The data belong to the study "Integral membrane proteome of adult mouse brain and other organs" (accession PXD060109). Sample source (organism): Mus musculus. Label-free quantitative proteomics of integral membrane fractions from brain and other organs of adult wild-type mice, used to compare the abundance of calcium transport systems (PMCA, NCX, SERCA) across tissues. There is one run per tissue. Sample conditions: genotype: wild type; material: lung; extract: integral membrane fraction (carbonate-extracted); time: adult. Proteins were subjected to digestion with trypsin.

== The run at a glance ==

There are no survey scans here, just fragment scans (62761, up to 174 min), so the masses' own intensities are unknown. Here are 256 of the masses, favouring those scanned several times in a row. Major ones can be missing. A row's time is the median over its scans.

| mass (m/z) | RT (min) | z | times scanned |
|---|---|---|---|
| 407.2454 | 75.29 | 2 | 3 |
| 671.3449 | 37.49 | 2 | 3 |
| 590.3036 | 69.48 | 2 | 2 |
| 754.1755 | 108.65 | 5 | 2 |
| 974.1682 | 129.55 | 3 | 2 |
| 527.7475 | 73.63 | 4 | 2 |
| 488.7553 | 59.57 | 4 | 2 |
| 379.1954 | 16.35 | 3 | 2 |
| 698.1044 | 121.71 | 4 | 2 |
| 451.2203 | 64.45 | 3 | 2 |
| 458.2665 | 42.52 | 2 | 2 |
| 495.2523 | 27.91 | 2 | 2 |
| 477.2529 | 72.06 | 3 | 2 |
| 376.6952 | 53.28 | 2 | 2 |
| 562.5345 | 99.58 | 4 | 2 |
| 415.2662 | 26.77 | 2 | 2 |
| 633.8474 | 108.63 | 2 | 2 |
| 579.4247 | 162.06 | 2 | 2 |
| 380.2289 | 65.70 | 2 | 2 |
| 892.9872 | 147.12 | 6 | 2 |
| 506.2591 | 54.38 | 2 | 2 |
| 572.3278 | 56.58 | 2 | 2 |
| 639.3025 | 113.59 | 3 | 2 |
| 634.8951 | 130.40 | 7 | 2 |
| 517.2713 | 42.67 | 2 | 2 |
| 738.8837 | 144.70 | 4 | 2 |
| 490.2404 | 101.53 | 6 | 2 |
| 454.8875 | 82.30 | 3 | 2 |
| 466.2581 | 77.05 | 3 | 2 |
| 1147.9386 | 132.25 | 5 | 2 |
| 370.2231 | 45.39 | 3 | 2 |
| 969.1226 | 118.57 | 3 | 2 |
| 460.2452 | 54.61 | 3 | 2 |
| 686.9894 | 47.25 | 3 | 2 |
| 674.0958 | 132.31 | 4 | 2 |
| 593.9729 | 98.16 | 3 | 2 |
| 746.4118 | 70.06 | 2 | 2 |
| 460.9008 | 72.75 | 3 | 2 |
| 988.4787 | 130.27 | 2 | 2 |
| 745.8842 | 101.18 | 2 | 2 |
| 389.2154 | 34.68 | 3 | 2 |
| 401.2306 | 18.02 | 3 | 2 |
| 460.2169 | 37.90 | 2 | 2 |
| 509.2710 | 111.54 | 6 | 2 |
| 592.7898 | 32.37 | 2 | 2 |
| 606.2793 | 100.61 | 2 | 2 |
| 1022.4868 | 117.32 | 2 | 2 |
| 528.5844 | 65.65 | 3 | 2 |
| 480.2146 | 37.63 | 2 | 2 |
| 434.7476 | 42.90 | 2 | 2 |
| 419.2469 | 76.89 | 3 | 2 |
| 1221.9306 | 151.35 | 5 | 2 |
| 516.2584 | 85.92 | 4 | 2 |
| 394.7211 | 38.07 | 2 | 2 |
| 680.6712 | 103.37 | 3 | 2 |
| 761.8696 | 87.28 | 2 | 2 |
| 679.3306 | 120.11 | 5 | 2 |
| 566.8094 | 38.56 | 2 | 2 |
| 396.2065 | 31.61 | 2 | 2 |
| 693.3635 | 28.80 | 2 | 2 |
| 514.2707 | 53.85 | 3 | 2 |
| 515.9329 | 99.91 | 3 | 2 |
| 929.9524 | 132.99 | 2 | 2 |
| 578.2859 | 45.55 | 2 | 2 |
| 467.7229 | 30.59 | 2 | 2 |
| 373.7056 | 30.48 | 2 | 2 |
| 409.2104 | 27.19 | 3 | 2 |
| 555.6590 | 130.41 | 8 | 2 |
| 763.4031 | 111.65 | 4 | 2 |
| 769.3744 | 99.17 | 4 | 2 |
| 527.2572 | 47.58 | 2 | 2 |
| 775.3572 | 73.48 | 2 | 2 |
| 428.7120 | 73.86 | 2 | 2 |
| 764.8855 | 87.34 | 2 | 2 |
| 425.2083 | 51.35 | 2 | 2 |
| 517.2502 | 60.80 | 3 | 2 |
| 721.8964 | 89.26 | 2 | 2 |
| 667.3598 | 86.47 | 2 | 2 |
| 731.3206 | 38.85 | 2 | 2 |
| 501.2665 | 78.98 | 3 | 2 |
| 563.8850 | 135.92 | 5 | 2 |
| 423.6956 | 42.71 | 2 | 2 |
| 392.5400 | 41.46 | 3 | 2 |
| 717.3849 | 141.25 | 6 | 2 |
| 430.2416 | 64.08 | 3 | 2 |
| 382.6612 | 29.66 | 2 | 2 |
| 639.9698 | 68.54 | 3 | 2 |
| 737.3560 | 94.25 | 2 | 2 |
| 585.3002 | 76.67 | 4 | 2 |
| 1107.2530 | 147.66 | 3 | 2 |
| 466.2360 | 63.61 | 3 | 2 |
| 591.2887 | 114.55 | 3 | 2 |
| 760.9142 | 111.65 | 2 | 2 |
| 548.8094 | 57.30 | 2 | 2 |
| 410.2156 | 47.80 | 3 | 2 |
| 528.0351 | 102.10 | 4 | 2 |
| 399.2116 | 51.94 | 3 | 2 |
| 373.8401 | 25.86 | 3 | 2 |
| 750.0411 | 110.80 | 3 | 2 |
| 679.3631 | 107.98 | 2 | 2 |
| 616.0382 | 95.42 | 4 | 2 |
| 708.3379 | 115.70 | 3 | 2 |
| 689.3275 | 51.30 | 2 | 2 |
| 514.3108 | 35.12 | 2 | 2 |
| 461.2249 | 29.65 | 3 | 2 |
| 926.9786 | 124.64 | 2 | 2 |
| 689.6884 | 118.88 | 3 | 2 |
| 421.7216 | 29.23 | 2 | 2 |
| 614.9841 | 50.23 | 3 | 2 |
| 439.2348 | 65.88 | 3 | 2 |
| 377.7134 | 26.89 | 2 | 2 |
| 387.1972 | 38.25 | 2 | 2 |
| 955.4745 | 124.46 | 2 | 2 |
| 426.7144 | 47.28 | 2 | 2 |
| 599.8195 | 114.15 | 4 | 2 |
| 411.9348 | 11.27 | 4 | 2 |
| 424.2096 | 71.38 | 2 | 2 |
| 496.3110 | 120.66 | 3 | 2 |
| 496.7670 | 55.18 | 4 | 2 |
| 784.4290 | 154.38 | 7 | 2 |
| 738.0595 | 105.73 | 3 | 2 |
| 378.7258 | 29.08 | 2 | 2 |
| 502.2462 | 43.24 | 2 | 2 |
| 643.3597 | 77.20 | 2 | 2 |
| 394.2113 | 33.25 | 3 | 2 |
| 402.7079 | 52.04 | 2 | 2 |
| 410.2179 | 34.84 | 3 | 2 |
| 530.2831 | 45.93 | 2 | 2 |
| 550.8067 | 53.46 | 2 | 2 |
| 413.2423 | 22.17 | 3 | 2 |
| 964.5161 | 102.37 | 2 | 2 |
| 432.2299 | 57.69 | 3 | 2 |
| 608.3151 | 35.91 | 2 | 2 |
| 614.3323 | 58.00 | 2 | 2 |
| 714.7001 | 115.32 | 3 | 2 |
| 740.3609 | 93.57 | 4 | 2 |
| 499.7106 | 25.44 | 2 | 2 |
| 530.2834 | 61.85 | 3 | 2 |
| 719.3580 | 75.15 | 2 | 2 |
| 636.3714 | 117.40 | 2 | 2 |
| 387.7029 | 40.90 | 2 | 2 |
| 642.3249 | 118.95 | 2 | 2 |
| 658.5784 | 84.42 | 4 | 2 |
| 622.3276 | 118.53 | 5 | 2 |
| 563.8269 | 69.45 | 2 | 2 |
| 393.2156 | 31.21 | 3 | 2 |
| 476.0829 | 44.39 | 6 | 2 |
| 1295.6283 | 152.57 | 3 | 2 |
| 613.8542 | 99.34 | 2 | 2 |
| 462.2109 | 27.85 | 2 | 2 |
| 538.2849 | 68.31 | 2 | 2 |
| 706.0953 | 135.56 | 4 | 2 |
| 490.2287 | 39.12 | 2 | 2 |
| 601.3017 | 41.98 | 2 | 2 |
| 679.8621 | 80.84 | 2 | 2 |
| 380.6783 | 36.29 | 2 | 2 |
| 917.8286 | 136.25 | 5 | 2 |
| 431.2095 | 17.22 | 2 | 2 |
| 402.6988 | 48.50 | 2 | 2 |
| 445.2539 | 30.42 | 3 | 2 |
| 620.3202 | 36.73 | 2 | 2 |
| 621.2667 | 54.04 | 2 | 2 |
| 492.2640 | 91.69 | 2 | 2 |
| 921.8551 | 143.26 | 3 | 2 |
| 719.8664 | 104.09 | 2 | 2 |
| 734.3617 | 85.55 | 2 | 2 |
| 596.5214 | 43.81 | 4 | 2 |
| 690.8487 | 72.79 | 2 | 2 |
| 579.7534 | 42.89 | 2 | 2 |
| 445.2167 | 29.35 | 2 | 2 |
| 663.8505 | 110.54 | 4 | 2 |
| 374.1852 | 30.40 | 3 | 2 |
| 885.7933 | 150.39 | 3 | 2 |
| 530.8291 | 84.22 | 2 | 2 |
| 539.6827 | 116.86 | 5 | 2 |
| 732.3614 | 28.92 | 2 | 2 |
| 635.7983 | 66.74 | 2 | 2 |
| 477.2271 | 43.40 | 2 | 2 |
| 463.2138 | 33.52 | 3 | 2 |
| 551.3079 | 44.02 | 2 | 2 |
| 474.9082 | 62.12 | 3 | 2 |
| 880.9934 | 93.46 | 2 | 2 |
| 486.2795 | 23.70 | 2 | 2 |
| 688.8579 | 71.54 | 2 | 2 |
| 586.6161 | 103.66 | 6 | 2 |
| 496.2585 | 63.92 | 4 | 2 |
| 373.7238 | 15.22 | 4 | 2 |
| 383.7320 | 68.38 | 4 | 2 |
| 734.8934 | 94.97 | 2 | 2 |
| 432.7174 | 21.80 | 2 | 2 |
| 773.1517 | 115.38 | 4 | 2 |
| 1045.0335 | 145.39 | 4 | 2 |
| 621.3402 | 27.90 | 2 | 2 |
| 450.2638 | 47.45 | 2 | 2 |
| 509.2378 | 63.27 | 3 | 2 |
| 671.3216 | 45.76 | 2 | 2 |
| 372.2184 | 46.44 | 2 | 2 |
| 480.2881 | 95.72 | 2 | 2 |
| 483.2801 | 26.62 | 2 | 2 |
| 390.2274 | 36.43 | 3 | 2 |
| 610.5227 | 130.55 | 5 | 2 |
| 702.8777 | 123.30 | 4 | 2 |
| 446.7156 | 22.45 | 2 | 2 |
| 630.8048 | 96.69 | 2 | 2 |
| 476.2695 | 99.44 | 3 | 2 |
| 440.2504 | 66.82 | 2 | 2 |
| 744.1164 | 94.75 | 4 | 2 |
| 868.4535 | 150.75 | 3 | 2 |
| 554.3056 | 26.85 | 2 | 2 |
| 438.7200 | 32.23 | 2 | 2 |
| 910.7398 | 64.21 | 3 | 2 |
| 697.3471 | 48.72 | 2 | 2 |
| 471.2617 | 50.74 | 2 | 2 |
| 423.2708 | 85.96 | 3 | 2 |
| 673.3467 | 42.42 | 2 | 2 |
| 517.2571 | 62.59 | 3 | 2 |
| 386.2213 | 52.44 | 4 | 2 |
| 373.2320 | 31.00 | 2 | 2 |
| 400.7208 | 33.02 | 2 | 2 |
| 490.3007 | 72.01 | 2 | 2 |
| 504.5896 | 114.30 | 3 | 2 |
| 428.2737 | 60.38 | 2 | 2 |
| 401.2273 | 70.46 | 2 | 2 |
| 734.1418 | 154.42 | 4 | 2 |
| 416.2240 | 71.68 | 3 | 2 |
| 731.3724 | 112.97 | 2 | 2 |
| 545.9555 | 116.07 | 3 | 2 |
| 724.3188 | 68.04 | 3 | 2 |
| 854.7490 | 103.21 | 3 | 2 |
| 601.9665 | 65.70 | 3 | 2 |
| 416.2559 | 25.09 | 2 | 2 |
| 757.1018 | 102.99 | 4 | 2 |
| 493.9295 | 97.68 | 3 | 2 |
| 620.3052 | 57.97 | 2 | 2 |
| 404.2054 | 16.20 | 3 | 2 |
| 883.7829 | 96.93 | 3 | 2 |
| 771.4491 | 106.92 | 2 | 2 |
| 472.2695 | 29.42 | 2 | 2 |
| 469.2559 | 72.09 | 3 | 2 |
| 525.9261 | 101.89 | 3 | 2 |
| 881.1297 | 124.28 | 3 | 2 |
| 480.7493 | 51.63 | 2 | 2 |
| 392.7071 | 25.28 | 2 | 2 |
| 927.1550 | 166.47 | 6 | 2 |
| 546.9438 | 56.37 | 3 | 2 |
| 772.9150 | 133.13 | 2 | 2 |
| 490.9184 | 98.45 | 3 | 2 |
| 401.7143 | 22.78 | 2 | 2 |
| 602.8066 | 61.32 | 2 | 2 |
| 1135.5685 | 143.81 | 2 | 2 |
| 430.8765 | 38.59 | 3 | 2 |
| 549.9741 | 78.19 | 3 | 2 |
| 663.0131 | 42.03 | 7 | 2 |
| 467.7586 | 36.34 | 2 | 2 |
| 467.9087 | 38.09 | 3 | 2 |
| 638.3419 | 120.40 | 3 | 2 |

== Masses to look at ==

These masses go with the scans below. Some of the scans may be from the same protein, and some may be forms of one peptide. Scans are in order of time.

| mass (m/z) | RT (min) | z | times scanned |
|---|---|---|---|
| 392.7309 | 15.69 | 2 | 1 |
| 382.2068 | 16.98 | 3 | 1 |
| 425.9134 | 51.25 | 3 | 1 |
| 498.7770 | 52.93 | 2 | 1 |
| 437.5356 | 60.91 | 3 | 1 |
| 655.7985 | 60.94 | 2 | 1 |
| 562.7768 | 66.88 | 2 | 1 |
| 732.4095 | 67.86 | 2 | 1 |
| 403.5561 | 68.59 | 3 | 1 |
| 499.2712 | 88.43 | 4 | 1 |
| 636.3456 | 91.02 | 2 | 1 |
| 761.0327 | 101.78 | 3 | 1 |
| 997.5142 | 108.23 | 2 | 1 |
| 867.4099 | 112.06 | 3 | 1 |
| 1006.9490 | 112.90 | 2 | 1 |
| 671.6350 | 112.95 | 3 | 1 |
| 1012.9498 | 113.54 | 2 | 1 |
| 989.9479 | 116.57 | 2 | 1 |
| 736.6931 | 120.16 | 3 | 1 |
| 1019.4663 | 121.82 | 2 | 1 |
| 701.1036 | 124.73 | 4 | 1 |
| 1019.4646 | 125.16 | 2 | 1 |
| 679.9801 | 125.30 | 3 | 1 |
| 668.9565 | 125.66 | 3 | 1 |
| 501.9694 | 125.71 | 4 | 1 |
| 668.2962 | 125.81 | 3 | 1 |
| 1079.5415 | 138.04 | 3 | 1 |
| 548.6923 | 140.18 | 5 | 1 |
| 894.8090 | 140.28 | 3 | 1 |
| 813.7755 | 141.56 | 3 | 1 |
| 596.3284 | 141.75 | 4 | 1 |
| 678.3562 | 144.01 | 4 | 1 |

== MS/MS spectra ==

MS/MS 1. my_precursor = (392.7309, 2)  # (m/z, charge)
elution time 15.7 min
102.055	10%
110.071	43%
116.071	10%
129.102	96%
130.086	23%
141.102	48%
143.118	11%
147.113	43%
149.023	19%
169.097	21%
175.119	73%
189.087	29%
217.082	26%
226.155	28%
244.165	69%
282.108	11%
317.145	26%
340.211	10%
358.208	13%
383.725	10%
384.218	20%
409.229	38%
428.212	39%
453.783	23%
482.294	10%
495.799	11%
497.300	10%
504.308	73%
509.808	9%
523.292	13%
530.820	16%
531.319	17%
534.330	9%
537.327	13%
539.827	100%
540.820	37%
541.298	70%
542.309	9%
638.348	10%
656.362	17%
What each peak is: 147.113 y1, 244.165 y2, 656.362 y6, 226.155 b2, 428.212 b4, 541.298 b5, 638.348 b6, 129.102 y1-H2O, 130.086 y1-NH3, 523.292 b5-H2O, 383.725 precursor-H2O²⁺, 384.218 precursor-NH3²⁺
Matches:
#1 KPDSLPK (98%)
From: Uncharacterized protein C19orf47 homolog (Q8R3Y5)

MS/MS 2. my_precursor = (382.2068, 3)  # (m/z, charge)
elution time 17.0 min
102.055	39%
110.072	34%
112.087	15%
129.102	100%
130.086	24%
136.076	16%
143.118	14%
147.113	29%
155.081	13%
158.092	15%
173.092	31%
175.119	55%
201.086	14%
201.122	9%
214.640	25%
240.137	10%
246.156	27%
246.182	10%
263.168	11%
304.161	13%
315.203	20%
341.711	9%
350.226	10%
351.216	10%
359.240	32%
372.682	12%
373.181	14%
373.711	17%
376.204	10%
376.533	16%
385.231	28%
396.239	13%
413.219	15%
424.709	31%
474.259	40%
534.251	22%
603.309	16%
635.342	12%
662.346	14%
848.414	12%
What each peak is: 175.119 y1, 246.156 y2, 359.240 y3, 603.309 y5, 158.092 y1-NH3, 396.239 b3-H2O, 376.204 precursor-H2O³⁺, 376.533 precursor-NH3³⁺, 102.055 imm E, 112.087 imm R-NH3
Matches:
#1 RKEQEDLAR (99%)
From: ADP-ribosylation factor GTPase-activating protein 3 (Arfgap3, Q9D8S3)

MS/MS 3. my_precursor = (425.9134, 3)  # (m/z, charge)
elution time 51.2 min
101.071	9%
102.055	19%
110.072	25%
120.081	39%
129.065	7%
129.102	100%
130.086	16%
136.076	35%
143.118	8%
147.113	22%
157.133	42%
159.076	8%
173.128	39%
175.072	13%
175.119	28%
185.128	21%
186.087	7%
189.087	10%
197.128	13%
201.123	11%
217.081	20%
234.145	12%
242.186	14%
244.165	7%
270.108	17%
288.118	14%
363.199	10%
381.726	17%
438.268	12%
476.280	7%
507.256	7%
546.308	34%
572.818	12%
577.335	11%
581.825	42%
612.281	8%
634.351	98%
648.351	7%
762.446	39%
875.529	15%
What each peak is: 175.119 y1, 363.199 y3, 476.280 y4, 577.335 y5, 634.351 y6, 762.446 y7, 381.726 y7²⁺, 875.529 y8, 438.268 y8²⁺, 546.308 y10²⁺, 581.825 y11²⁺, 185.128 b2, 572.818 y11-H2O²⁺, 157.133 a2, 244.165 a3, 159.076 internal-AS, 173.128 internal-IS-CO, 189.087 internal-ST, 201.123 internal-IS, 217.081 internal-SE, 242.186 internal-LK, 270.108 internal-ASE-H2O, 288.118 internal-ASE, 102.055 imm E
Matches:
#1 IASELKGTISTR (99%)
From: Perilipin-1 (Plin1, Q8CGN5)

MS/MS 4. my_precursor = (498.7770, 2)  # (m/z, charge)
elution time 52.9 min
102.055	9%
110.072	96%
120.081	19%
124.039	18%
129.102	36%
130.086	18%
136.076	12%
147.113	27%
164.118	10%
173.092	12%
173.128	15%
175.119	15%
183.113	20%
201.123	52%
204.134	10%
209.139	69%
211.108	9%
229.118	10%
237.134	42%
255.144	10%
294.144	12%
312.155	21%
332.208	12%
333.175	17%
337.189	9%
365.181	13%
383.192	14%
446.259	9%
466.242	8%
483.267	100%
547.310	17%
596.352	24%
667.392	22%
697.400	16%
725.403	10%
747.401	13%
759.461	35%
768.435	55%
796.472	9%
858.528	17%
What each peak is: 175.119 y1, 483.267 y4, 596.352 y5, 667.392 y6, 768.435 y7, 229.118 b2, 255.144 y2-NH3, 466.242 y4-NH3, 211.108 b2-H2O, 312.155 b3-H2O, 383.192 b4-H2O, 102.055 a1, 201.123 a2
Matches:
#1 EVTALPNPR (99%)
From: Perilipin-1 (Plin1, Q8CGN5)
Probably mixed in: HVLVTLGEK, charge 2, m/z 498.30; its peaks: 147.113 y1, 237.134 b2, 333.175 y3, 446.259 y4, 547.310 y5, 759.461 y7, 858.528 y8

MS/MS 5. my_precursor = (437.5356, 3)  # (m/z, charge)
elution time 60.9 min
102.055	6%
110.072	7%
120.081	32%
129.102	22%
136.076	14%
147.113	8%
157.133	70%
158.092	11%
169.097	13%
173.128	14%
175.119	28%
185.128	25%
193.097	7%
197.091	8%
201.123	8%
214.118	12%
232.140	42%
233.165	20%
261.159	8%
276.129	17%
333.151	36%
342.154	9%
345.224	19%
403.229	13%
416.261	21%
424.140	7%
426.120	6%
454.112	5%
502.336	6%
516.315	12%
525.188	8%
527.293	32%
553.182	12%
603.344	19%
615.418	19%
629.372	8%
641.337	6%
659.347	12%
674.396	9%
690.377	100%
What each peak is: 175.119 y1, 232.140 y2, 345.224 y3, 416.261 y4, 659.347 y7, 214.118 b2, 424.140 b4, 553.182 b5, 158.092 y1-NH3, 527.293 y5-H2O, 641.337 y7-H2O, 197.091 b2-NH3, 525.188 a5, 454.112 internal-NAD[+23.9581]E, 102.055 imm E
Matches:
#1 VNADEVGGEALGR and an aluminium ion in place of three protons (+23.958 Da), position not fixed by the fragments (90%)
From: a variant or close relative of Hemoglobin subunit beta-1 (Hbb-b1, P02088)

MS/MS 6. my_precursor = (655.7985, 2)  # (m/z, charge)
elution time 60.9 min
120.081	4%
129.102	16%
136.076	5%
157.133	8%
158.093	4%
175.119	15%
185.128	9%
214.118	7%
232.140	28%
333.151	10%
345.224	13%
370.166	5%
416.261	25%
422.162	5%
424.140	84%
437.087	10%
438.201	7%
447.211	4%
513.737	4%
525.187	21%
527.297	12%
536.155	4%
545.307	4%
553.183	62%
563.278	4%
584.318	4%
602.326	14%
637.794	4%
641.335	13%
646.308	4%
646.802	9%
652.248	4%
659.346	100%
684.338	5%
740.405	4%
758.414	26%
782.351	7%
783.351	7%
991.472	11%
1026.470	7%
Same neutral mass as scan 5, in a different charge state and at about the same time. Shared peaks include scan 5's b2, b4, b5, y1, y2, y3, y4 and y7.
What each peak is: 175.119 y1, 232.140 y2, 345.224 y3, 416.261 y4, 545.307 y5, 602.326 y6, 659.346 y7, 758.414 y8, 214.118 b2, 424.140 b4, 553.183 b5, 652.248 b6, 158.093 y1-NH3, 527.297 y5-H2O, 584.318 y6-H2O, 641.335 y7-H2O, 740.405 y8-H2O, 536.155 b5-NH3, 525.187 a5, 157.133 internal-AL-CO, 185.128 internal-AL
Matches:
#1 VNADEVGGEALGR with an aluminium ion in place of three protons (+23.958 Da) (unlocalised) (90%)
From: a variant or close relative of Hemoglobin subunit beta-1 (Hbb-b1, P02088)

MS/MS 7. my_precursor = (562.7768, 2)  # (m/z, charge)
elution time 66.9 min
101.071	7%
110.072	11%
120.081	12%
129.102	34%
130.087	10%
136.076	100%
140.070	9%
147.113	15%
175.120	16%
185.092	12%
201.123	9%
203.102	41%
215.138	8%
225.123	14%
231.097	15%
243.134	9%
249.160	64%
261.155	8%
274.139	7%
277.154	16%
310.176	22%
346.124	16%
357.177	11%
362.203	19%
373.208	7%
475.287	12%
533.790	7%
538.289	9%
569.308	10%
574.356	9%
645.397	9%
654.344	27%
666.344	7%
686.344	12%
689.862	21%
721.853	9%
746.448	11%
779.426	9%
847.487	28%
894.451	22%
What each peak is: 147.113 y1, 310.176 y2, 538.289 y4, 666.344 y5, 779.426 y6, 894.451 y7, 231.097 b2, 346.124 b3, 129.102 y1-H2O, 130.087 y1-NH3, 203.102 a2, 357.177 internal-DIQ, 101.071 imm Q, 136.076 imm Y
Matches:
#1 TEDIQLDYK (99%)
From: Matrix remodeling-associated protein 8 (Mxra8, Q9DBV4)

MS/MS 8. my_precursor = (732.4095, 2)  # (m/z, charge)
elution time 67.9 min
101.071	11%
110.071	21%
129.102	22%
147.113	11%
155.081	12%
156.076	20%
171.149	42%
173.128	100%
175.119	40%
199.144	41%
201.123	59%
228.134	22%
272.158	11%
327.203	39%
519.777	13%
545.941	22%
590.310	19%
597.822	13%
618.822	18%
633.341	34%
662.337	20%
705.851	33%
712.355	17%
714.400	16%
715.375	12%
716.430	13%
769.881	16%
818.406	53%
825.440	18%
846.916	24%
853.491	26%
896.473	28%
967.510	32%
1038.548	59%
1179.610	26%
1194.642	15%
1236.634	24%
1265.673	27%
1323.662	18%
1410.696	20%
What each peak is: 156.076 y1, 712.355 y5, 825.440 y6, 896.473 y7, 967.510 y8, 1038.548 y9, 519.777 y9²⁺, 1194.642 y11, 597.822 y11²⁺, 1265.673 y12, 633.341 y12²⁺, 199.144 b2, 327.203 b4, 171.149 a2, 228.134 internal-VAG, 110.071 imm H
Matches:
#1 VVAGVAAALAH[+57.0215]KYH (45%)
#2 VVAGVAAALAHK[+57.0215]YH (30%)
From: a variant or close relative of Hemoglobin subunit beta-1 (Hbb-b1, P02088), if the peptide is right

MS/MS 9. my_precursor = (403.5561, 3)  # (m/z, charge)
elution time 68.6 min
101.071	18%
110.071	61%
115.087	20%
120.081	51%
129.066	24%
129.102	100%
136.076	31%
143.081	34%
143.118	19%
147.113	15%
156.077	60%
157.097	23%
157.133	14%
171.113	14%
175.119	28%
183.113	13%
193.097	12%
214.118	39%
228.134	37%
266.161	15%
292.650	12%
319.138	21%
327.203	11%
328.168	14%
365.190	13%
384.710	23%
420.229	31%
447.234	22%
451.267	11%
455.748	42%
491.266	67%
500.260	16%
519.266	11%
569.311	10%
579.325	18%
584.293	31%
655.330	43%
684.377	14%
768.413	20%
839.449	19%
What each peak is: 156.077 y1, 319.138 y2, 447.234 y3, 584.293 y4, 292.650 y4²⁺, 655.330 y5, 328.168 y5²⁺, 768.413 y6, 384.710 y6²⁺, 839.449 y7, 420.229 y7²⁺, 455.748 y8²⁺, 491.266 y9²⁺, 569.311 y11²⁺, 129.066 b2, 228.134 b3, 101.071 a2, 115.087 internal-AA-CO, 129.102 internal-GV-CO, 143.081 internal-AA, 143.118 internal-VA-CO, 157.097 internal-GV, 171.113 internal-VA, 214.118 internal-AAA, 266.161 internal-HK, 327.203 internal-AAAL, 500.260 internal-AHKY, 110.071 imm H, 136.076 imm Y
Matches:
#1 AGVAAALAHKYH (99%)
From: a variant or close relative of Hemoglobin subunit beta-1 (Hbb-b1, P02088)

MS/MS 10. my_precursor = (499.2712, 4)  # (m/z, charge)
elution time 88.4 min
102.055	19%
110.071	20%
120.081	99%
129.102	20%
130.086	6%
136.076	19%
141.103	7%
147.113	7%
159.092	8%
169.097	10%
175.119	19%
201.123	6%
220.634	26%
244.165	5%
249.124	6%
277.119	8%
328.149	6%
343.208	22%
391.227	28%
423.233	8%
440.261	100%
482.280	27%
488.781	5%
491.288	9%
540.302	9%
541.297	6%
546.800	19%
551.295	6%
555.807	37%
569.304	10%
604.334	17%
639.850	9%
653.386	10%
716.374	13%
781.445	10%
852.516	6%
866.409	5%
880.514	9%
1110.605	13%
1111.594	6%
What each peak is: 175.119 y1, 343.208 y3, 440.261 y4, 220.634 y4²⁺, 569.304 y5, 716.374 y6, 540.302 b4, 653.386 b5, 781.445 b6, 391.227 b6²⁺, 880.514 b7, 491.288 b8²⁺, 1110.605 b9, 555.807 b9²⁺, 604.334 b10²⁺, 639.850 b11²⁺, 551.295 b14³⁺, 423.233 y4-NH3, 120.081 b2-NH3²⁺, 482.280 b8-H2O²⁺, 546.800 b9-H2O²⁺, 852.516 a7, 141.103 internal-PA-CO, 169.097 internal-PA, 201.123 internal-VT, 249.124 internal-FE-CO, 277.119 internal-FE, 328.149 internal-TEP, 102.055 imm E, 110.071 imm H
Matches:
#1 RVFHLQVTEPAFEPPAR (99%)
From: Matrix remodeling-associated protein 8 (Mxra8, Q9DBV4)

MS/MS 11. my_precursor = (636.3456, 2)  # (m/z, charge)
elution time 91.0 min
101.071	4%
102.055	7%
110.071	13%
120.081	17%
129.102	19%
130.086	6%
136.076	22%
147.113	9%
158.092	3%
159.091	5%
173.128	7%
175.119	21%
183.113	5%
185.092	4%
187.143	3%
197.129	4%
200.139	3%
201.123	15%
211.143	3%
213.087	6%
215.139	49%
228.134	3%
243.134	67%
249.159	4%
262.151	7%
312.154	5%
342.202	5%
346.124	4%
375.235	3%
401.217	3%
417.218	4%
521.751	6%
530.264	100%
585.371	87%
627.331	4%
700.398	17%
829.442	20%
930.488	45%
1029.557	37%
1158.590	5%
What each peak is: 175.119 y1, 262.151 y2, 375.235 y3, 585.371 y5, 700.398 y6, 829.442 y7, 930.488 y8, 1029.557 y9, 1158.590 y10, 243.134 b2, 342.202 b3, 158.092 y1-NH3, 215.139 a2, 173.128 internal-VT-CO, 183.113 internal-VT-H2O, 185.092 internal-DP-CO, 201.123 internal-VT, 211.143 internal-PL, 213.087 internal-DP, 346.124 internal-TED, 102.055 imm E
Matches:
#1 LEVTEDPLLSR (99%)
From: Matrix remodeling-associated protein 8 (Mxra8, Q9DBV4)

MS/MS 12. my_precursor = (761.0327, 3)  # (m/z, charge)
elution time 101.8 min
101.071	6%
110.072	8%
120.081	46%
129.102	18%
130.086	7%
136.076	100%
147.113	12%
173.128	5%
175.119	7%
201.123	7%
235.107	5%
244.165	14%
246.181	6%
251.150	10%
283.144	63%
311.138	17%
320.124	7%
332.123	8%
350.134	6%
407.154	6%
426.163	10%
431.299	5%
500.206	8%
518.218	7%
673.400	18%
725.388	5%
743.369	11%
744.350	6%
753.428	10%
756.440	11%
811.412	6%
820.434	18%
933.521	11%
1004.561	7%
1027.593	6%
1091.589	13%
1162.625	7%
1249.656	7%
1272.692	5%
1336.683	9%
What each peak is: 147.113 y1, 246.181 y2, 431.299 y3, 673.400 y6, 820.434 y7, 933.521 y8, 1004.561 y9, 1091.589 y10, 1162.625 y11, 1249.656 y12, 1336.683 y13, 725.388 y14²⁺, 811.412 y16²⁺, 311.138 b2, 426.163 b3, 129.102 y1-H2O, 130.086 y1-NH3, 756.440 y7-CH4SO, 1027.593 y10-CH4SO, 1272.692 y13-CH4SO, 283.144 a2, 173.128 internal-LS-CO, 201.123 internal-LS, 235.107 internal-SF, 320.124 internal-FGD, 332.123 internal-FDS-H2O, 350.134 internal-FDS, 407.154 internal-DSFG, 120.081 imm F, 136.076 imm Y
Matches:
#1 YFDSFGDLSSASAIM[+15.9949]GNAK[+57.0215]VK (90%)
From: Hemoglobin subunit beta-1 (Hbb-b1, P02088) (or a close relative)

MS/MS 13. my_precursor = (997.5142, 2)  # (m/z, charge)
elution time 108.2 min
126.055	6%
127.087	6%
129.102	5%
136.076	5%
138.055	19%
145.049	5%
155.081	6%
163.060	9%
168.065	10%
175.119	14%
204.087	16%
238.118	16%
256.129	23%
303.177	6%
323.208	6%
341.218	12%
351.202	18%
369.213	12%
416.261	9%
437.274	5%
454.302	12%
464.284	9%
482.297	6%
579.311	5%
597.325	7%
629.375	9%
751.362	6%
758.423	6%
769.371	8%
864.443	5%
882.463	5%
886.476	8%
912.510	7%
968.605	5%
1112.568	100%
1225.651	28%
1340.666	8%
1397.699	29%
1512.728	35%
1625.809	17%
What each peak is: 175.119 y1, 303.177 y2, 416.261 y3, 629.375 y5, 758.423 y6, 886.476 y7, 1112.568 y9, 1225.651 y10, 1397.699 y12, 1512.728 y13, 1625.809 y14, 155.081 b2, 256.129 b3, 369.213 b4, 482.297 b5, 597.325 b6, 769.371 b8, 882.463 b9, 238.118 b3-H2O, 351.202 b4-H2O, 464.284 b5-H2O, 579.311 b6-H2O, 751.362 b8-H2O, 864.443 b9-H2O, 127.087 a2, 341.218 a4, 454.302 a5
Matches:
#1 GPTLLDGDLPEQENVLQR (99%)
From: Perilipin-1 (Plin1, Q8CGN5)

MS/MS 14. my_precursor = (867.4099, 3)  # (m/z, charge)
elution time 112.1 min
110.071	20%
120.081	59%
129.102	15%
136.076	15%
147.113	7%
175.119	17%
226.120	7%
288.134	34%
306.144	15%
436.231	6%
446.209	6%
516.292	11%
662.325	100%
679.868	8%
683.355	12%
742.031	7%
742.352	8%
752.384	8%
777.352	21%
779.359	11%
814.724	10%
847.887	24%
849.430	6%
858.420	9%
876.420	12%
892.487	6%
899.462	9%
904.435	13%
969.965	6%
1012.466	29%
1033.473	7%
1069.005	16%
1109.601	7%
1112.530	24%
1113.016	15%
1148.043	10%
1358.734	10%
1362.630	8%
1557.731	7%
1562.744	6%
What each peak is: 175.119 y1, 436.231 y3, 662.325 y5, 777.352 y6, 876.420 y7, 1557.731 y12, 779.359 y12²⁺, 847.887 y13²⁺, 904.435 y14²⁺, 1012.466 y16²⁺, 1069.005 y17²⁺, 1112.530 y18²⁺, 1148.043 y19²⁺, 814.724 y20³⁺, 306.144 b3, 969.965 b17²⁺, 858.420 y7-H2O, 288.134 b3-H2O, 446.209 b5-H2O, 110.071 imm H, 120.081 imm F
Matches:
#1 GTFASLSELHC[+57.0215]DRLHVDPENFR (90%)
From: a variant or close relative of Hemoglobin subunit beta-1 (Hbb-b1, P02088)

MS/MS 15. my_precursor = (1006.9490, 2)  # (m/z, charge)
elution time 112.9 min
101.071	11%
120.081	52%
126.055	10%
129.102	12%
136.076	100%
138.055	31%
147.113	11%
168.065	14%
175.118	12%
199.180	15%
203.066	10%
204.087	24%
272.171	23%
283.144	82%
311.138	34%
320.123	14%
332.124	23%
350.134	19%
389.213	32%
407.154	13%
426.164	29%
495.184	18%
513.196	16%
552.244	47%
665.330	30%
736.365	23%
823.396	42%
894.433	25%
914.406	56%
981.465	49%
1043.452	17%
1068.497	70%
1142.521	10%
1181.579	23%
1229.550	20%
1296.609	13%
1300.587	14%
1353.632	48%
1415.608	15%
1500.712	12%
Relative to scan 12, the neutral mass is about 268.19 Da lighter. The peaks in common include that scan's b2, b3 and y1. Shifted by that mass: that scan's y7 to 552.244 (y5 here), y8 to 665.330 (y6 here), y9 to 736.365 (y7 here), y10 to 823.396 (y8 here), y11 to 894.433 (y9 here).
What each peak is: 147.113 y1, 389.213 y4, 552.244 y5, 665.330 y6, 736.365 y7, 823.396 y8, 894.433 y9, 981.465 y10, 1068.497 y11, 1181.579 y12, 1296.609 y13, 1353.632 y14, 311.138 b2, 426.164 b3, 513.196 b4, 129.102 y1-H2O, 495.184 b4-H2O, 283.144 a2, 203.066 internal-DS, 320.123 internal-FGD, 332.124 internal-FDS-H2O, 350.134 internal-FDS, 407.154 internal-DSFG, 120.081 imm F, 136.076 imm Y
Matches:
#1 YFDSFGDLSSASAIM[+31.9898]GNAK (90%)
From: Hemoglobin subunit beta-1 (Hbb-b1, P02088) (or a close relative)

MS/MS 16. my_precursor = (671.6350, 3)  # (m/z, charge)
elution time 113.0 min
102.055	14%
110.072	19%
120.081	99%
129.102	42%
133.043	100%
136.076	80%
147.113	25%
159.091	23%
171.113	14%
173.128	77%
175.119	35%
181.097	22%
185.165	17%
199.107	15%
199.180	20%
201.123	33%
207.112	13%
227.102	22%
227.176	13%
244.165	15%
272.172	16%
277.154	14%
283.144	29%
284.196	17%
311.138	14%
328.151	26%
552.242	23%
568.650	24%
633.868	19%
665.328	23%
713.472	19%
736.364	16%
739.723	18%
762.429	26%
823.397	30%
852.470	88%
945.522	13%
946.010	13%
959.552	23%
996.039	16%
What each peak is: 147.113 y1, 552.242 y5, 665.328 y6, 736.364 y7, 823.397 y8, 311.138 b2, 129.102 y1-H2O, 201.123 y2-NH3, 283.144 a2, 120.081 imm F, 136.076 imm Y
Matches:
#1 YFDSFGDLSSASAIM[+31.9898]GNAK (40%)
From: Hemoglobin subunit beta-1 (Hbb-b1, P02088) (or a close relative), if the peptide is right

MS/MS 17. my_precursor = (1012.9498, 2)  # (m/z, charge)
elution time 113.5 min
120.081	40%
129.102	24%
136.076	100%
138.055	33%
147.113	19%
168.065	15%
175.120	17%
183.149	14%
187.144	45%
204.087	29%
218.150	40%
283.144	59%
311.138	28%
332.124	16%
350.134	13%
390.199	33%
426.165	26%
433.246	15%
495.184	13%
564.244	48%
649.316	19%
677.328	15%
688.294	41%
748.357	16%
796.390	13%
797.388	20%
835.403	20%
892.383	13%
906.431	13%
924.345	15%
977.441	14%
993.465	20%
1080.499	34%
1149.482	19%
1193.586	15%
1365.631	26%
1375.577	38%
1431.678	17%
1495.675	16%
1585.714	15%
What each peak is: no ion series assigned
Matches: none found

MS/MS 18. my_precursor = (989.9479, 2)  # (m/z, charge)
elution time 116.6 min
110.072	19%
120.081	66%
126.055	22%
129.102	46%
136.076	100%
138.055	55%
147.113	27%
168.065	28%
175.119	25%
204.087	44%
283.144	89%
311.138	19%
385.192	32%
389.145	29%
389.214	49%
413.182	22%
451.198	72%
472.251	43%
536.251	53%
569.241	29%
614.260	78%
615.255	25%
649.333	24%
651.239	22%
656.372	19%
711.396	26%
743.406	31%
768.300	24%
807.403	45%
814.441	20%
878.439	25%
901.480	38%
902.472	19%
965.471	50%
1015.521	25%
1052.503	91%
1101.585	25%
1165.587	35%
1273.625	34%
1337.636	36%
Against scan 15, the neutral mass is about 34.00 Da lighter. Shared peaks include scan 15's b2, y1 and y4.
What each peak is: 147.113 y1, 389.214 y4, 536.251 y5, 649.333 y6, 807.403 y8, 878.439 y9, 965.471 y10, 1052.503 y11, 1165.587 y12, 1337.636 y14, 311.138 b2, 129.102 y1-H2O, 472.251 y5-CH4SO, 656.372 y7-CH4SO, 743.406 y8-CH4SO, 814.441 y9-CH4SO, 1101.585 y12-CH4SO, 283.144 a2, 389.145 internal-D[-18.0106]SFG, 120.081 imm F, 136.076 imm Y
Matches:
#1 YFD[-18.0106]SFGDLSSASAIM[+15.9949]GNAK (60%)
#2 YFDS[-18.0106]FGDLSSASAIM[+15.9949]GNAK (25%)
From: Hemoglobin subunit beta-1 (Hbb-b1, P02088) (or a close relative)

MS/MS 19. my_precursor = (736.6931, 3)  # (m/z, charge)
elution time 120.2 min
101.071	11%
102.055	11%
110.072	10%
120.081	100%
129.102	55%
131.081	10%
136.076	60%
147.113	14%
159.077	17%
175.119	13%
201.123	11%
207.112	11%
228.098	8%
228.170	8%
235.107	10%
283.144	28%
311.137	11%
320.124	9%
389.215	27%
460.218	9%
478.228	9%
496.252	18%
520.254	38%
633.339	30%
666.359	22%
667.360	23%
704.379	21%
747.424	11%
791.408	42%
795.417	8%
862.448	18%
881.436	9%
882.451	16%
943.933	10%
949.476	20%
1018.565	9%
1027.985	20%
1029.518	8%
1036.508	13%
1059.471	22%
Against scan 12, the neutral mass is about 73.02 Da lighter. Shared peaks include that scan's b2 and y1. Shifted by that mass: scan 12's y7 to 747.424, y10 to 1018.565.
What each peak is: 147.113 y1, 747.424 y7, 1018.565 y10, 949.476 y19²⁺, 311.137 b2, 129.102 y1-H2O, 228.170 y2-H2O, 283.144 a2, 320.124 internal-FGD, 120.081 imm F, 136.076 imm Y
Matches:
#1 YFDSFGDLSSASAIMGNAKVK (60%)
From: Hemoglobin subunit beta-1 (Hbb-b1, P02088) (or a close relative), if the peptide is right

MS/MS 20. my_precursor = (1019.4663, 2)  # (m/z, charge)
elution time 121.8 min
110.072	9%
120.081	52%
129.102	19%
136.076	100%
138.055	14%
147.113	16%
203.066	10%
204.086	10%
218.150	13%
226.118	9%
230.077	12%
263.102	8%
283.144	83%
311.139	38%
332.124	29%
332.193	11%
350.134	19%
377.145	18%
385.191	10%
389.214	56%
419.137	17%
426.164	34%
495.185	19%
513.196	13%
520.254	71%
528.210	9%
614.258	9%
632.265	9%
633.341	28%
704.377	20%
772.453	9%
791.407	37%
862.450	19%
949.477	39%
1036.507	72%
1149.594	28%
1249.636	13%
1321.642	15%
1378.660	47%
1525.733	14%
Compared with scan 15, the neutral mass is about 25.03 Da heavier. The peaks in common include that scan's b2, b3, b4, y1 and y4. Moved by the same mass: scan 15's y13 to 1321.642, y14 to 1378.660.
What each peak is: 147.113 y1, 218.150 y2, 332.193 y3, 389.214 y4, 520.254 y5, 633.341 y6, 704.377 y7, 791.407 y8, 862.450 y9, 949.477 y10, 1036.507 y11, 1149.594 y12, 1321.642 y13, 1378.660 y14, 1525.733 y15, 311.139 b2, 426.164 b3, 513.196 b4, 129.102 y1-H2O, 495.185 b4-H2O, 283.144 a2, 203.066 internal-DS, 230.077 internal-GD[+57.0215], 263.102 internal-FD, 332.124 internal-FDS-H2O, 350.134 internal-FDS, 377.145 internal-FGD[+57.0215], 120.081 imm F, 136.076 imm Y
Matches:
#1 YFDSFGD[+57.0215]LSSASAIMGNAK (90%)
From: Hemoglobin subunit beta-1 (Hbb-b1, P02088) (or a close relative)

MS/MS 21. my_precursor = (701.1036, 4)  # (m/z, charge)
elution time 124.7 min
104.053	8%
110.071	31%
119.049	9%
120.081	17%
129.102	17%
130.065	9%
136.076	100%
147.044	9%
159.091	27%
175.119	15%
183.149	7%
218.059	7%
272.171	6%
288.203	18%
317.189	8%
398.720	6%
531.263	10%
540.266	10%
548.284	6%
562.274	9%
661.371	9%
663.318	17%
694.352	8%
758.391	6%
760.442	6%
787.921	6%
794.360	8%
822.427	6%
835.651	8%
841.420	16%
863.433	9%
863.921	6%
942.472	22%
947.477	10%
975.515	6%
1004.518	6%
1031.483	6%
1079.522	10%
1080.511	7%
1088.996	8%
What each peak is: 175.119 y1, 562.274 y4, 663.318 y5, 794.360 y6, 863.433 b16²⁺, 947.477 b18²⁺, 104.053 imm M, 110.071 imm H, 136.076 imm Y, 159.091 imm W
Matches:
#1 AYWDGEKEVLVVAHGAPALMTC[+57.0215]INR via the M+1 peak (90%)
From: Matrix remodeling-associated protein 8 (Mxra8, Q9DBV4)

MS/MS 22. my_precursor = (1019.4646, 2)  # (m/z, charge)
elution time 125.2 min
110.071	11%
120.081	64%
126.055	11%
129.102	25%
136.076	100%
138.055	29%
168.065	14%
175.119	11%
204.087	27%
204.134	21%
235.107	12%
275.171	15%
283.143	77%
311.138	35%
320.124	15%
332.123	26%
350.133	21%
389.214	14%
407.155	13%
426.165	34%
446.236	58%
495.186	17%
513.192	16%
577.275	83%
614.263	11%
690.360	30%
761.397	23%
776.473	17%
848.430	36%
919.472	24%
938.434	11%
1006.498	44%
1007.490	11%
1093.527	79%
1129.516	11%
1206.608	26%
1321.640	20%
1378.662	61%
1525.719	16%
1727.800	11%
What each peak is: no ion series assigned
Matches: unknown

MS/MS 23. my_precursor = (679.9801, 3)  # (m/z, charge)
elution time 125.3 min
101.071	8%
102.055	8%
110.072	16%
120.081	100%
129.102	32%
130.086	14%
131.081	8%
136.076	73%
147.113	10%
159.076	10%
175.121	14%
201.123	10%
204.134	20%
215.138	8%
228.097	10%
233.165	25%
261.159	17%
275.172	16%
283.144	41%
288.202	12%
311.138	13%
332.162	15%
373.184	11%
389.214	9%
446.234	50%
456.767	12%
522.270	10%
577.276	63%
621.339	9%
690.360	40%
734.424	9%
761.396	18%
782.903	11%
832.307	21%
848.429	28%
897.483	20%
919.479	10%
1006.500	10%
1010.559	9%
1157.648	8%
What each peak is: no ion series assigned
Matches: not identified

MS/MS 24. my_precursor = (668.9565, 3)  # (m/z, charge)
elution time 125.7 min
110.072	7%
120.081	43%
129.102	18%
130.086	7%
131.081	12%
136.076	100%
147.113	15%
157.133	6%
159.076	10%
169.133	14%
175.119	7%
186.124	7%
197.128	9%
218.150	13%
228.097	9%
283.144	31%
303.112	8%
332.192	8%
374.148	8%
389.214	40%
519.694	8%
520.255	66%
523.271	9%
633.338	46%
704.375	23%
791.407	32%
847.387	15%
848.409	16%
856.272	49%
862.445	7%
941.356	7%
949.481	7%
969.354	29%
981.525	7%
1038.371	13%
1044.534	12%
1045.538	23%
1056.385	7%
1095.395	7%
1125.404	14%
Against scan 20, this peptide measures about 33.07 Da lighter. Recurring here: scan 20's y3, y4, y5, y6, y7, y8, y9 and y10.
What each peak is: 147.113 y1, 218.150 y2, 332.192 y3, 389.214 y4, 520.255 y5, 633.338 y6, 704.375 y7, 791.407 y8, 862.445 y9, 949.481 y10, 856.272 b7, 969.354 b8, 1056.385 b9, 129.102 y1-H2O, 130.086 y1-NH3, 1038.371 b9-H2O, 1125.404 b10-H2O, 283.144 a2, 941.356 a8, 131.081 internal-SA-CO, 159.076 internal-SA, 303.112 internal-MGN, 374.148 internal-MGNA, 120.081 imm F, 136.076 imm Y
Matches:
#1 YFDSFGDLSSASAIMGNAK, carrying an aluminium ion in place of three protons (+23.958 Da) at an undetermined site (90%)
From: Hemoglobin subunit beta-1 (Hbb-b1, P02088) (or a close relative)

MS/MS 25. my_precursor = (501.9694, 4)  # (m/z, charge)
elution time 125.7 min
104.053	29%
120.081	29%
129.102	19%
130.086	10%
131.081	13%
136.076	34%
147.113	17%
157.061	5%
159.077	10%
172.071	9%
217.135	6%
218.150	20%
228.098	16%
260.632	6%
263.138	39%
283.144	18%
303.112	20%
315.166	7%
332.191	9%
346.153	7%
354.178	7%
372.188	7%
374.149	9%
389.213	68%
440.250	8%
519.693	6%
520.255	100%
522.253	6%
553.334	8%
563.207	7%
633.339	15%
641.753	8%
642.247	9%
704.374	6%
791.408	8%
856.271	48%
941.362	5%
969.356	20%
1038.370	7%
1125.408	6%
The same neutral mass as scan 24, at another charge and at about the same time. Recurring here: scan 24's y1, y2, y3, y4, y5, y6, y7 and y8.
What each peak is: 147.113 y1, 218.150 y2, 332.191 y3, 389.213 y4, 520.255 y5, 260.632 y5²⁺, 633.339 y6, 704.374 y7, 791.408 y8, 856.271 b7, 969.356 b8, 129.102 y1-H2O, 130.086 y1-NH3, 315.166 y3-NH3, 372.188 y4-NH3, 1038.370 b9-H2O, 1125.408 b10-H2O, 283.144 a2, 941.362 a8, 131.081 internal-SA-CO, 159.077 internal-SA, 172.071 internal-GN, 303.112 internal-MGN, 374.149 internal-MGNA, 104.053 imm M, 120.081 imm F, 136.076 imm Y
Matches:
#1 YFDSFGDLSSASAIMGNAK with an aluminium ion in place of three protons (+23.958 Da); the site is not settled (90%)
From: Hemoglobin subunit beta-1 (Hbb-b1, P02088) (or a close relative)

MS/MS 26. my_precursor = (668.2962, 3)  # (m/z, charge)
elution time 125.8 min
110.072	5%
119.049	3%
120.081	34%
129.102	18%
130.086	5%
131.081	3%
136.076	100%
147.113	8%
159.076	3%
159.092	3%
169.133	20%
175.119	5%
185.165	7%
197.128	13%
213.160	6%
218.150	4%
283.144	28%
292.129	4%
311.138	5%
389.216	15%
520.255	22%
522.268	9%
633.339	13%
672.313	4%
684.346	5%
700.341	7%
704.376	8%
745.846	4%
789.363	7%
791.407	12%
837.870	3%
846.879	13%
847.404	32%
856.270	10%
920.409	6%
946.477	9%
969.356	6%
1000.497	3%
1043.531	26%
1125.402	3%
Relative to scan 20, this peptide measures about 35.05 Da lighter. The peaks in common include that scan's b2, y1, y2, y4, y5, y6, y7 and y8.
What each peak is: 147.113 y1, 218.150 y2, 389.216 y4, 520.255 y5, 633.339 y6, 704.376 y7, 791.407 y8, 672.313 y14²⁺, 745.846 y15²⁺, 789.363 y16²⁺, 846.879 y17²⁺, 920.409 y18²⁺, 311.138 b2, 129.102 y1-H2O, 130.086 y1-NH3, 837.870 y17-H2O²⁺, 283.144 a2, 131.081 internal-SA-CO, 159.076 internal-SA, 292.129 internal-SFG, 120.081 imm F, 136.076 imm Y
Matches:
#1 YFDSFGDLSSASAIMGNAK with a sodium ion in place of a proton (+21.982 Da); the site is not settled (90%)
From: Hemoglobin subunit beta-1 (Hbb-b1, P02088) (or a close relative)

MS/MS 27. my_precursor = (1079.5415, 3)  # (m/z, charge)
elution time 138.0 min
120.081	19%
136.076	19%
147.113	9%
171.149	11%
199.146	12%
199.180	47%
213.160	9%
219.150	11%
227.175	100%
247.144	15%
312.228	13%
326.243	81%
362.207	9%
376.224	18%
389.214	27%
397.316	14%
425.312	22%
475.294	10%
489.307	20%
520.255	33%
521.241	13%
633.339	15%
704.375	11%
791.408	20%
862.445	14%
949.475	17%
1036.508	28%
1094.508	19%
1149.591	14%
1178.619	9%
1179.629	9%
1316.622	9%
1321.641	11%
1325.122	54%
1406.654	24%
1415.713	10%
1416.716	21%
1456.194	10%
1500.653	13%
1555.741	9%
Relative to scan 20, the neutral mass is about 1198.68 Da heavier. The peaks in common include that scan's y5, y6, y7, y8, y9, y10, y11 and y12.
What each peak is: 147.113 y1, 389.214 y4, 520.255 y5, 633.339 y6, 704.375 y7, 791.408 y8, 862.445 y9, 949.475 y10, 1036.508 y11, 1149.591 y12, 1321.641 y14, 1555.741 y16, 1325.122 y24²⁺, 1406.654 y25²⁺, 1456.194 y26²⁺, 227.175 b2, 326.243 b3, 425.312 b4, 199.180 a2, 397.316 a4, 171.149 internal-VV-CO, 199.146 internal-VV, 213.160 internal-LV, 312.228 internal-LVV, 362.207 internal-VVY, 475.294 internal-LVVY, 120.081 imm F, 136.076 imm Y
Matches:
#1 LLVVYPWTQRYFDSFGDLSSASAIMGNAK (99%)
From: Hemoglobin subunit beta-1 (Hbb-b1, P02088) (or a close relative)

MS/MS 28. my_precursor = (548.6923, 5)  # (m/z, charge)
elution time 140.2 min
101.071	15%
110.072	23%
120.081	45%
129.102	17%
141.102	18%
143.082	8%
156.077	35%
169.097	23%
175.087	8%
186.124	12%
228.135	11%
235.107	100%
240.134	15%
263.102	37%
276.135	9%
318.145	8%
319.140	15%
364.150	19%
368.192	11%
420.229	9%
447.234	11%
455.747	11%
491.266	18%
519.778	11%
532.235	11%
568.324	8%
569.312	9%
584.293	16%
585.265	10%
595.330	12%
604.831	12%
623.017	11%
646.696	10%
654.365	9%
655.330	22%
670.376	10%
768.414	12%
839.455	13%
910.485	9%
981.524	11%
Against scan 9, this peptide measures about 1530.78 Da heavier. Recurring here: that scan's y4, y5, y6, y7, y7²⁺, y8²⁺, y9²⁺ and y11²⁺.
What each peak is: 156.077 y1, 319.140 y2, 447.234 y3, 584.293 y4, 655.330 y5, 768.414 y6, 839.455 y7, 420.229 y7²⁺, 910.485 y8, 455.747 y8²⁺, 981.524 y9, 491.266 y9²⁺, 569.312 y11²⁺, 604.831 y12²⁺, 654.365 y13²⁺, 623.017 y17³⁺, 646.696 y18³⁺, 670.376 y19³⁺, 263.102 b2, 364.150 b3, 532.235 b5, 585.265 b6-H2O, 235.107 a2, 141.102 internal-PA-CO, 143.082 internal-AA, 169.097 internal-PA, 228.135 internal-VAG, 240.134 internal-PAA, 276.135 internal-FQ, 368.192 internal-PAAQ, 101.071 imm Q, 110.072 imm H, 120.081 imm F
Matches:
#1 DFTPAAQAAFQK[+57.0215]VVAGVAAALAHKYH (65%)
From: a variant or close relative of Hemoglobin subunit beta-1 (Hbb-b1, P02088), if the peptide is right

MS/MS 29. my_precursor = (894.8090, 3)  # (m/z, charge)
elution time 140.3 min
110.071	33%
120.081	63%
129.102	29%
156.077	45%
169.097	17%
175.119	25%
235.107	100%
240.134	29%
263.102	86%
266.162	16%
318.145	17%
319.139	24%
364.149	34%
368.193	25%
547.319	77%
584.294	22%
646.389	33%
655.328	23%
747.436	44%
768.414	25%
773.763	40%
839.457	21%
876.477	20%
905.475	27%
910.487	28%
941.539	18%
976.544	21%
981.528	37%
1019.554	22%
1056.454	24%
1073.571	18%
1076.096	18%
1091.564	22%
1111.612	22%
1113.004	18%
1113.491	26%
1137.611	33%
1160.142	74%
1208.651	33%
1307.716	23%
Relative to scan 9, this peptide measures about 1473.76 Da heavier. The peaks in common include that scan's y1, y2, y4, y5, y6 and y7.
What each peak is: 156.077 y1, 319.139 y2, 584.294 y4, 655.328 y5, 768.414 y6, 839.457 y7, 910.487 y8, 981.528 y9, 1137.611 y11, 1208.651 y12, 1307.716 y13, 976.544 y19²⁺, 1076.096 y21²⁺, 1111.612 y22²⁺, 1160.142 y23²⁺, 773.763 y23³⁺, 263.102 b2, 364.149 b3, 235.107 a2, 169.097 internal-PA, 240.134 internal-PAA, 266.162 internal-HK, 368.193 internal-PAAQ, 110.071 imm H, 120.081 imm F
Matches:
#1 DFTPAAQAAFQKVVAGVAAALAHKYH (99%)
From: a variant or close relative of Hemoglobin subunit beta-1 (Hbb-b1, P02088)

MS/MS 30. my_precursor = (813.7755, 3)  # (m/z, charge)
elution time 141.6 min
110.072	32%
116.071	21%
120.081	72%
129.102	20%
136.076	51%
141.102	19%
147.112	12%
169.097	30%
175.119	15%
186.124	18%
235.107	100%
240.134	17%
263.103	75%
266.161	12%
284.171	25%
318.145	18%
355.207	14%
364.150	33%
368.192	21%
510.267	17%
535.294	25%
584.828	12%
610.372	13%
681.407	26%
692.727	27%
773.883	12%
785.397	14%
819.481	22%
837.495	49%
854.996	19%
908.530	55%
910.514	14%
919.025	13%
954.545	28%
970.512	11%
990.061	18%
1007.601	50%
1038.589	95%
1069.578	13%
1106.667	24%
Against scan 29, the neutral mass is about 243.10 Da lighter. The peaks in common include that scan's b2 and b3. Shifted by that mass, divided by the ion's charge: scan 29's y19²⁺ to 854.996 (y17²⁺ here), y21²⁺ to 954.545 (y19²⁺ here), y22²⁺ to 990.061 (y20²⁺ here), y23²⁺ to 1038.589 (y21²⁺ here), y23³⁺ to 692.727 (y21³⁺ here).
What each peak is: 147.112 y1, 284.171 y2, 355.207 y3, 610.372 y6, 681.407 y7, 837.495 y9, 908.530 y10, 1007.601 y11, 1106.667 y12, 819.481 y16²⁺, 854.996 y17²⁺, 919.025 y18²⁺, 954.545 y19²⁺, 990.061 y20²⁺, 1038.589 y21²⁺, 692.727 y21³⁺, 263.103 b2, 364.150 b3, 129.102 y1-H2O, 266.161 y2-H2O, 910.514 y18-NH3²⁺, 1069.578 b22-H2O²⁺, 235.107 a2, 141.102 internal-PA-CO, 169.097 internal-PA, 240.134 internal-PAA, 368.192 internal-PAAQ, 510.267 internal-PAAQAA, 110.072 imm H, 120.081 imm F
Matches:
#1 DFTPAAQAAFQK[+57.0215]VVAGVAAALAHK (70%)
From: a variant or close relative of Hemoglobin subunit beta-1 (Hbb-b1, P02088), if the peptide is right

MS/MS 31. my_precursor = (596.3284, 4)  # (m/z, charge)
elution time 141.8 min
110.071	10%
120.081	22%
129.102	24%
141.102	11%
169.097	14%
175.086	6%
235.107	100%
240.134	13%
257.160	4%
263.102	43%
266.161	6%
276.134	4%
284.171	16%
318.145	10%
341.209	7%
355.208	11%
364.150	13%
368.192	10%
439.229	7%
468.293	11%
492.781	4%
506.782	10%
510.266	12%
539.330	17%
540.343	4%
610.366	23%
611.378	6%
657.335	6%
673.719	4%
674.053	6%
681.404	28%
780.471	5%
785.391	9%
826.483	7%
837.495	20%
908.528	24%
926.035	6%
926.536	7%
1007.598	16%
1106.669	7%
Against scan 29, this peptide measures about 300.12 Da lighter. Recurring here: scan 29's b2 and b3. Shifted by that mass: that scan's y4 to 284.171 (y2 here), y5 to 355.208 (y3 here), y6 to 468.293 (y4 here), y7 to 539.330 (y5 here), y8 to 610.366 (y6 here).
What each peak is: 284.171 y2, 355.208 y3, 468.293 y4, 539.330 y5, 610.366 y6, 681.404 y7, 341.209 y7²⁺, 780.471 y8, 837.495 y9, 908.528 y10, 1007.598 y11, 1106.669 y12, 826.483 y17²⁺, 926.035 y19²⁺, 673.719 y21³⁺, 263.102 b2, 364.150 b3, 129.102 y1-H2O, 266.161 y2-H2O, 235.107 a2, 141.102 internal-PA-CO, 169.097 internal-PA, 240.134 internal-PAA, 257.160 internal-QK, 276.134 internal-FQ, 368.192 internal-PAAQ, 439.229 internal-PAAQA, 510.266 internal-PAAQAA, 110.071 imm H, 120.081 imm F, 674.053 y21³⁺ 13C, 926.536 y19²⁺ 13C
Matches:
#1 DFTPAAQAAFQKVVAGVAAALAHK (99%)
From: a variant or close relative of Hemoglobin subunit beta-1 (Hbb-b1, P02088)

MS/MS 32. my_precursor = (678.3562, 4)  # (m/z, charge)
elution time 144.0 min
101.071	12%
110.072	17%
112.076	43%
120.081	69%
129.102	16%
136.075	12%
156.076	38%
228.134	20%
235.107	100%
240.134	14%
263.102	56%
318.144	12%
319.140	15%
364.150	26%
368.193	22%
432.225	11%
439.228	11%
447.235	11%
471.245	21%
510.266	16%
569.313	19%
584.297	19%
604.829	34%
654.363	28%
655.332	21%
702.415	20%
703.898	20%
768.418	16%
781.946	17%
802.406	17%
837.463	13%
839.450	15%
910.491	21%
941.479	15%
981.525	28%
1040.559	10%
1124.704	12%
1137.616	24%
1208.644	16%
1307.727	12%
Against scan 29, this peptide measures about 27.99 Da heavier. The peaks in common include that scan's y5, y6, y7, y8, y9, y11, y12 and y13.
What each peak is: 156.076 y1, 319.140 y2, 447.235 y3, 584.297 y4, 655.332 y5, 768.418 y6, 839.450 y7, 910.491 y8, 981.525 y9, 1137.616 y11, 569.313 y11²⁺, 1208.644 y12, 604.829 y12²⁺, 1307.727 y13, 654.363 y13²⁺, 703.898 y14²⁺, 781.946 y15²⁺, 263.102 b2, 364.150 b3, 837.463 y16-NH3²⁺, 235.107 a2, 228.134 internal-VAG, 240.134 internal-PAA, 368.193 internal-PAAQ, 432.225 internal-FQK[+27.9949], 439.228 internal-PAAQA, 510.266 internal-PAAQAA, 101.071 imm Q, 110.072 imm H, 120.081 imm F, 136.075 imm Y
Matches:
#1 DFTPAAQAAFQK[+27.9949]VVAGVAAALAHKYH (90%)
From: a variant or close relative of Hemoglobin subunit beta-1 (Hbb-b1, P02088)

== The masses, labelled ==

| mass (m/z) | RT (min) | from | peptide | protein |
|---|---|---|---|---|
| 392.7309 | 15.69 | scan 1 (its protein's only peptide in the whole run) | KPDSLPK | Uncharacterized protein C19orf47 homolog (Q8R3Y5) (rests on one peptide) |
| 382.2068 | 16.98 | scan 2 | RKEQEDLAR | Arfgap3 |
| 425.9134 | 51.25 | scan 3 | IASELKGTISTR | Plin1 |
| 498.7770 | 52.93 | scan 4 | EVTALPNPR | Plin1 |
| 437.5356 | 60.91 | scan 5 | VNADEVGGEALGR and an aluminium ion in place of three protons (+23.958 Da), position not fixed by the fragments | a variant or close relative of Hbb-b1 |
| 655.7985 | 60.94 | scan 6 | VNADEVGGEALGR + an aluminium ion in place of three protons (+23.958 Da) (site open) | a variant or close relative of Hbb-b1 |
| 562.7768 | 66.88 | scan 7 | TEDIQLDYK | Mxra8 |
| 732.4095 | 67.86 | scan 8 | VVAGVAAALAH[+57.0215]KYH (only a guess) | a variant or close relative of Hbb-b1, if the peptide is right |
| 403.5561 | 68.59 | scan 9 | AGVAAALAHKYH | a variant or close relative of Hbb-b1 |
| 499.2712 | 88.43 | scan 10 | RVFHLQVTEPAFEPPAR | Mxra8 |
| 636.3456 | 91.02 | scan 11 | LEVTEDPLLSR | Mxra8 |
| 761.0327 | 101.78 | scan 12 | YFDSFGDLSSASAIM[+15.9949]GNAK[+57.0215]VK | Hbb-b1 (or a close relative) |
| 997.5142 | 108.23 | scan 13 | GPTLLDGDLPEQENVLQR | Plin1 |
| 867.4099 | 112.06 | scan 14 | GTFASLSELHC[+57.0215]DRLHVDPENFR | a variant or close relative of Hbb-b1 |
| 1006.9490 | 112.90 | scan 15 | YFDSFGDLSSASAIM[+31.9898]GNAK | Hbb-b1 (or a close relative) |
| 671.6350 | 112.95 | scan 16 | YFDSFGDLSSASAIM[+31.9898]GNAK (only a guess) | Hbb-b1 (or a close relative), if the peptide is right |
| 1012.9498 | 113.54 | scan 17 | no label | - |
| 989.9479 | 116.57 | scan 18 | YFD[-18.0106]SFGDLSSASAIM[+15.9949]GNAK (site uncertain) | Hbb-b1 (or a close relative) |
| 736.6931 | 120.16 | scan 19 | YFDSFGDLSSASAIMGNAKVK (uncertain) | Hbb-b1 (or a close relative), if the peptide is right |
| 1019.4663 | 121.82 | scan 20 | YFDSFGD[+57.0215]LSSASAIMGNAK | Hbb-b1 (or a close relative) |
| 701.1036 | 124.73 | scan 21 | AYWDGEKEVLVVAHGAPALMTC[+57.0215]INR via the M+1 peak | Mxra8 |
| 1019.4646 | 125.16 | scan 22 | no label | - |
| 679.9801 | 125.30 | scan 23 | no label | - |
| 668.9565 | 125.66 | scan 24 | YFDSFGDLSSASAIMGNAK + an aluminium ion in place of three protons (+23.958 Da) (site open) | Hbb-b1 (or a close relative) |
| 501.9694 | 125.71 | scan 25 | YFDSFGDLSSASAIMGNAK with an aluminium ion in place of three protons (+23.958 Da); the site is not settled | Hbb-b1 (or a close relative) |
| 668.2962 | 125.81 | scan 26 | YFDSFGDLSSASAIMGNAK plus a sodium ion in place of a proton (+21.982 Da), site not determined | Hbb-b1 (or a close relative) |
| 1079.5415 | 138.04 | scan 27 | LLVVYPWTQRYFDSFGDLSSASAIMGNAK | Hbb-b1 (or a close relative) |
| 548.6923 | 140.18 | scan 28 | DFTPAAQAAFQK[+57.0215]VVAGVAAALAHKYH (uncertain) | a variant or close relative of Hbb-b1, if the peptide is right |
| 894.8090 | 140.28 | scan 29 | DFTPAAQAAFQKVVAGVAAALAHKYH | a variant or close relative of Hbb-b1 |
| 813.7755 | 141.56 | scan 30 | DFTPAAQAAFQK[+57.0215]VVAGVAAALAHK (uncertain) | a variant or close relative of Hbb-b1, if the peptide is right |
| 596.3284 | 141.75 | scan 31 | DFTPAAQAAFQKVVAGVAAALAHK | a variant or close relative of Hbb-b1 |
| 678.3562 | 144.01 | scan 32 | DFTPAAQAAFQK[+27.9949]VVAGVAAALAHKYH | a variant or close relative of Hbb-b1 |

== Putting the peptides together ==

- Scans 3, 4 and 13: 3 peptides of Perilipin-1 (Plin1, Q8CGN5). These scans cover residues 6-23, 112-123 and 323-331 of its 517 residues.
- Scans 5, 6, 9, 12, 14, 15, 18, 20, 24, 25, 26, 27, 29, 31 and 32: 8 peptides of Hemoglobin subunit beta-1 (Hbb-b1, P02088) or of its close relatives. Scans 8, 16, 19, 28 and 30 may belong here too.
- Scans 7, 10, 11 and 21: 4 peptides of Matrix remodeling-associated protein 8 (Mxra8, Q9DBV4). These scans cover residues 153-188, 284-300 and 402-410 of its 442 residues.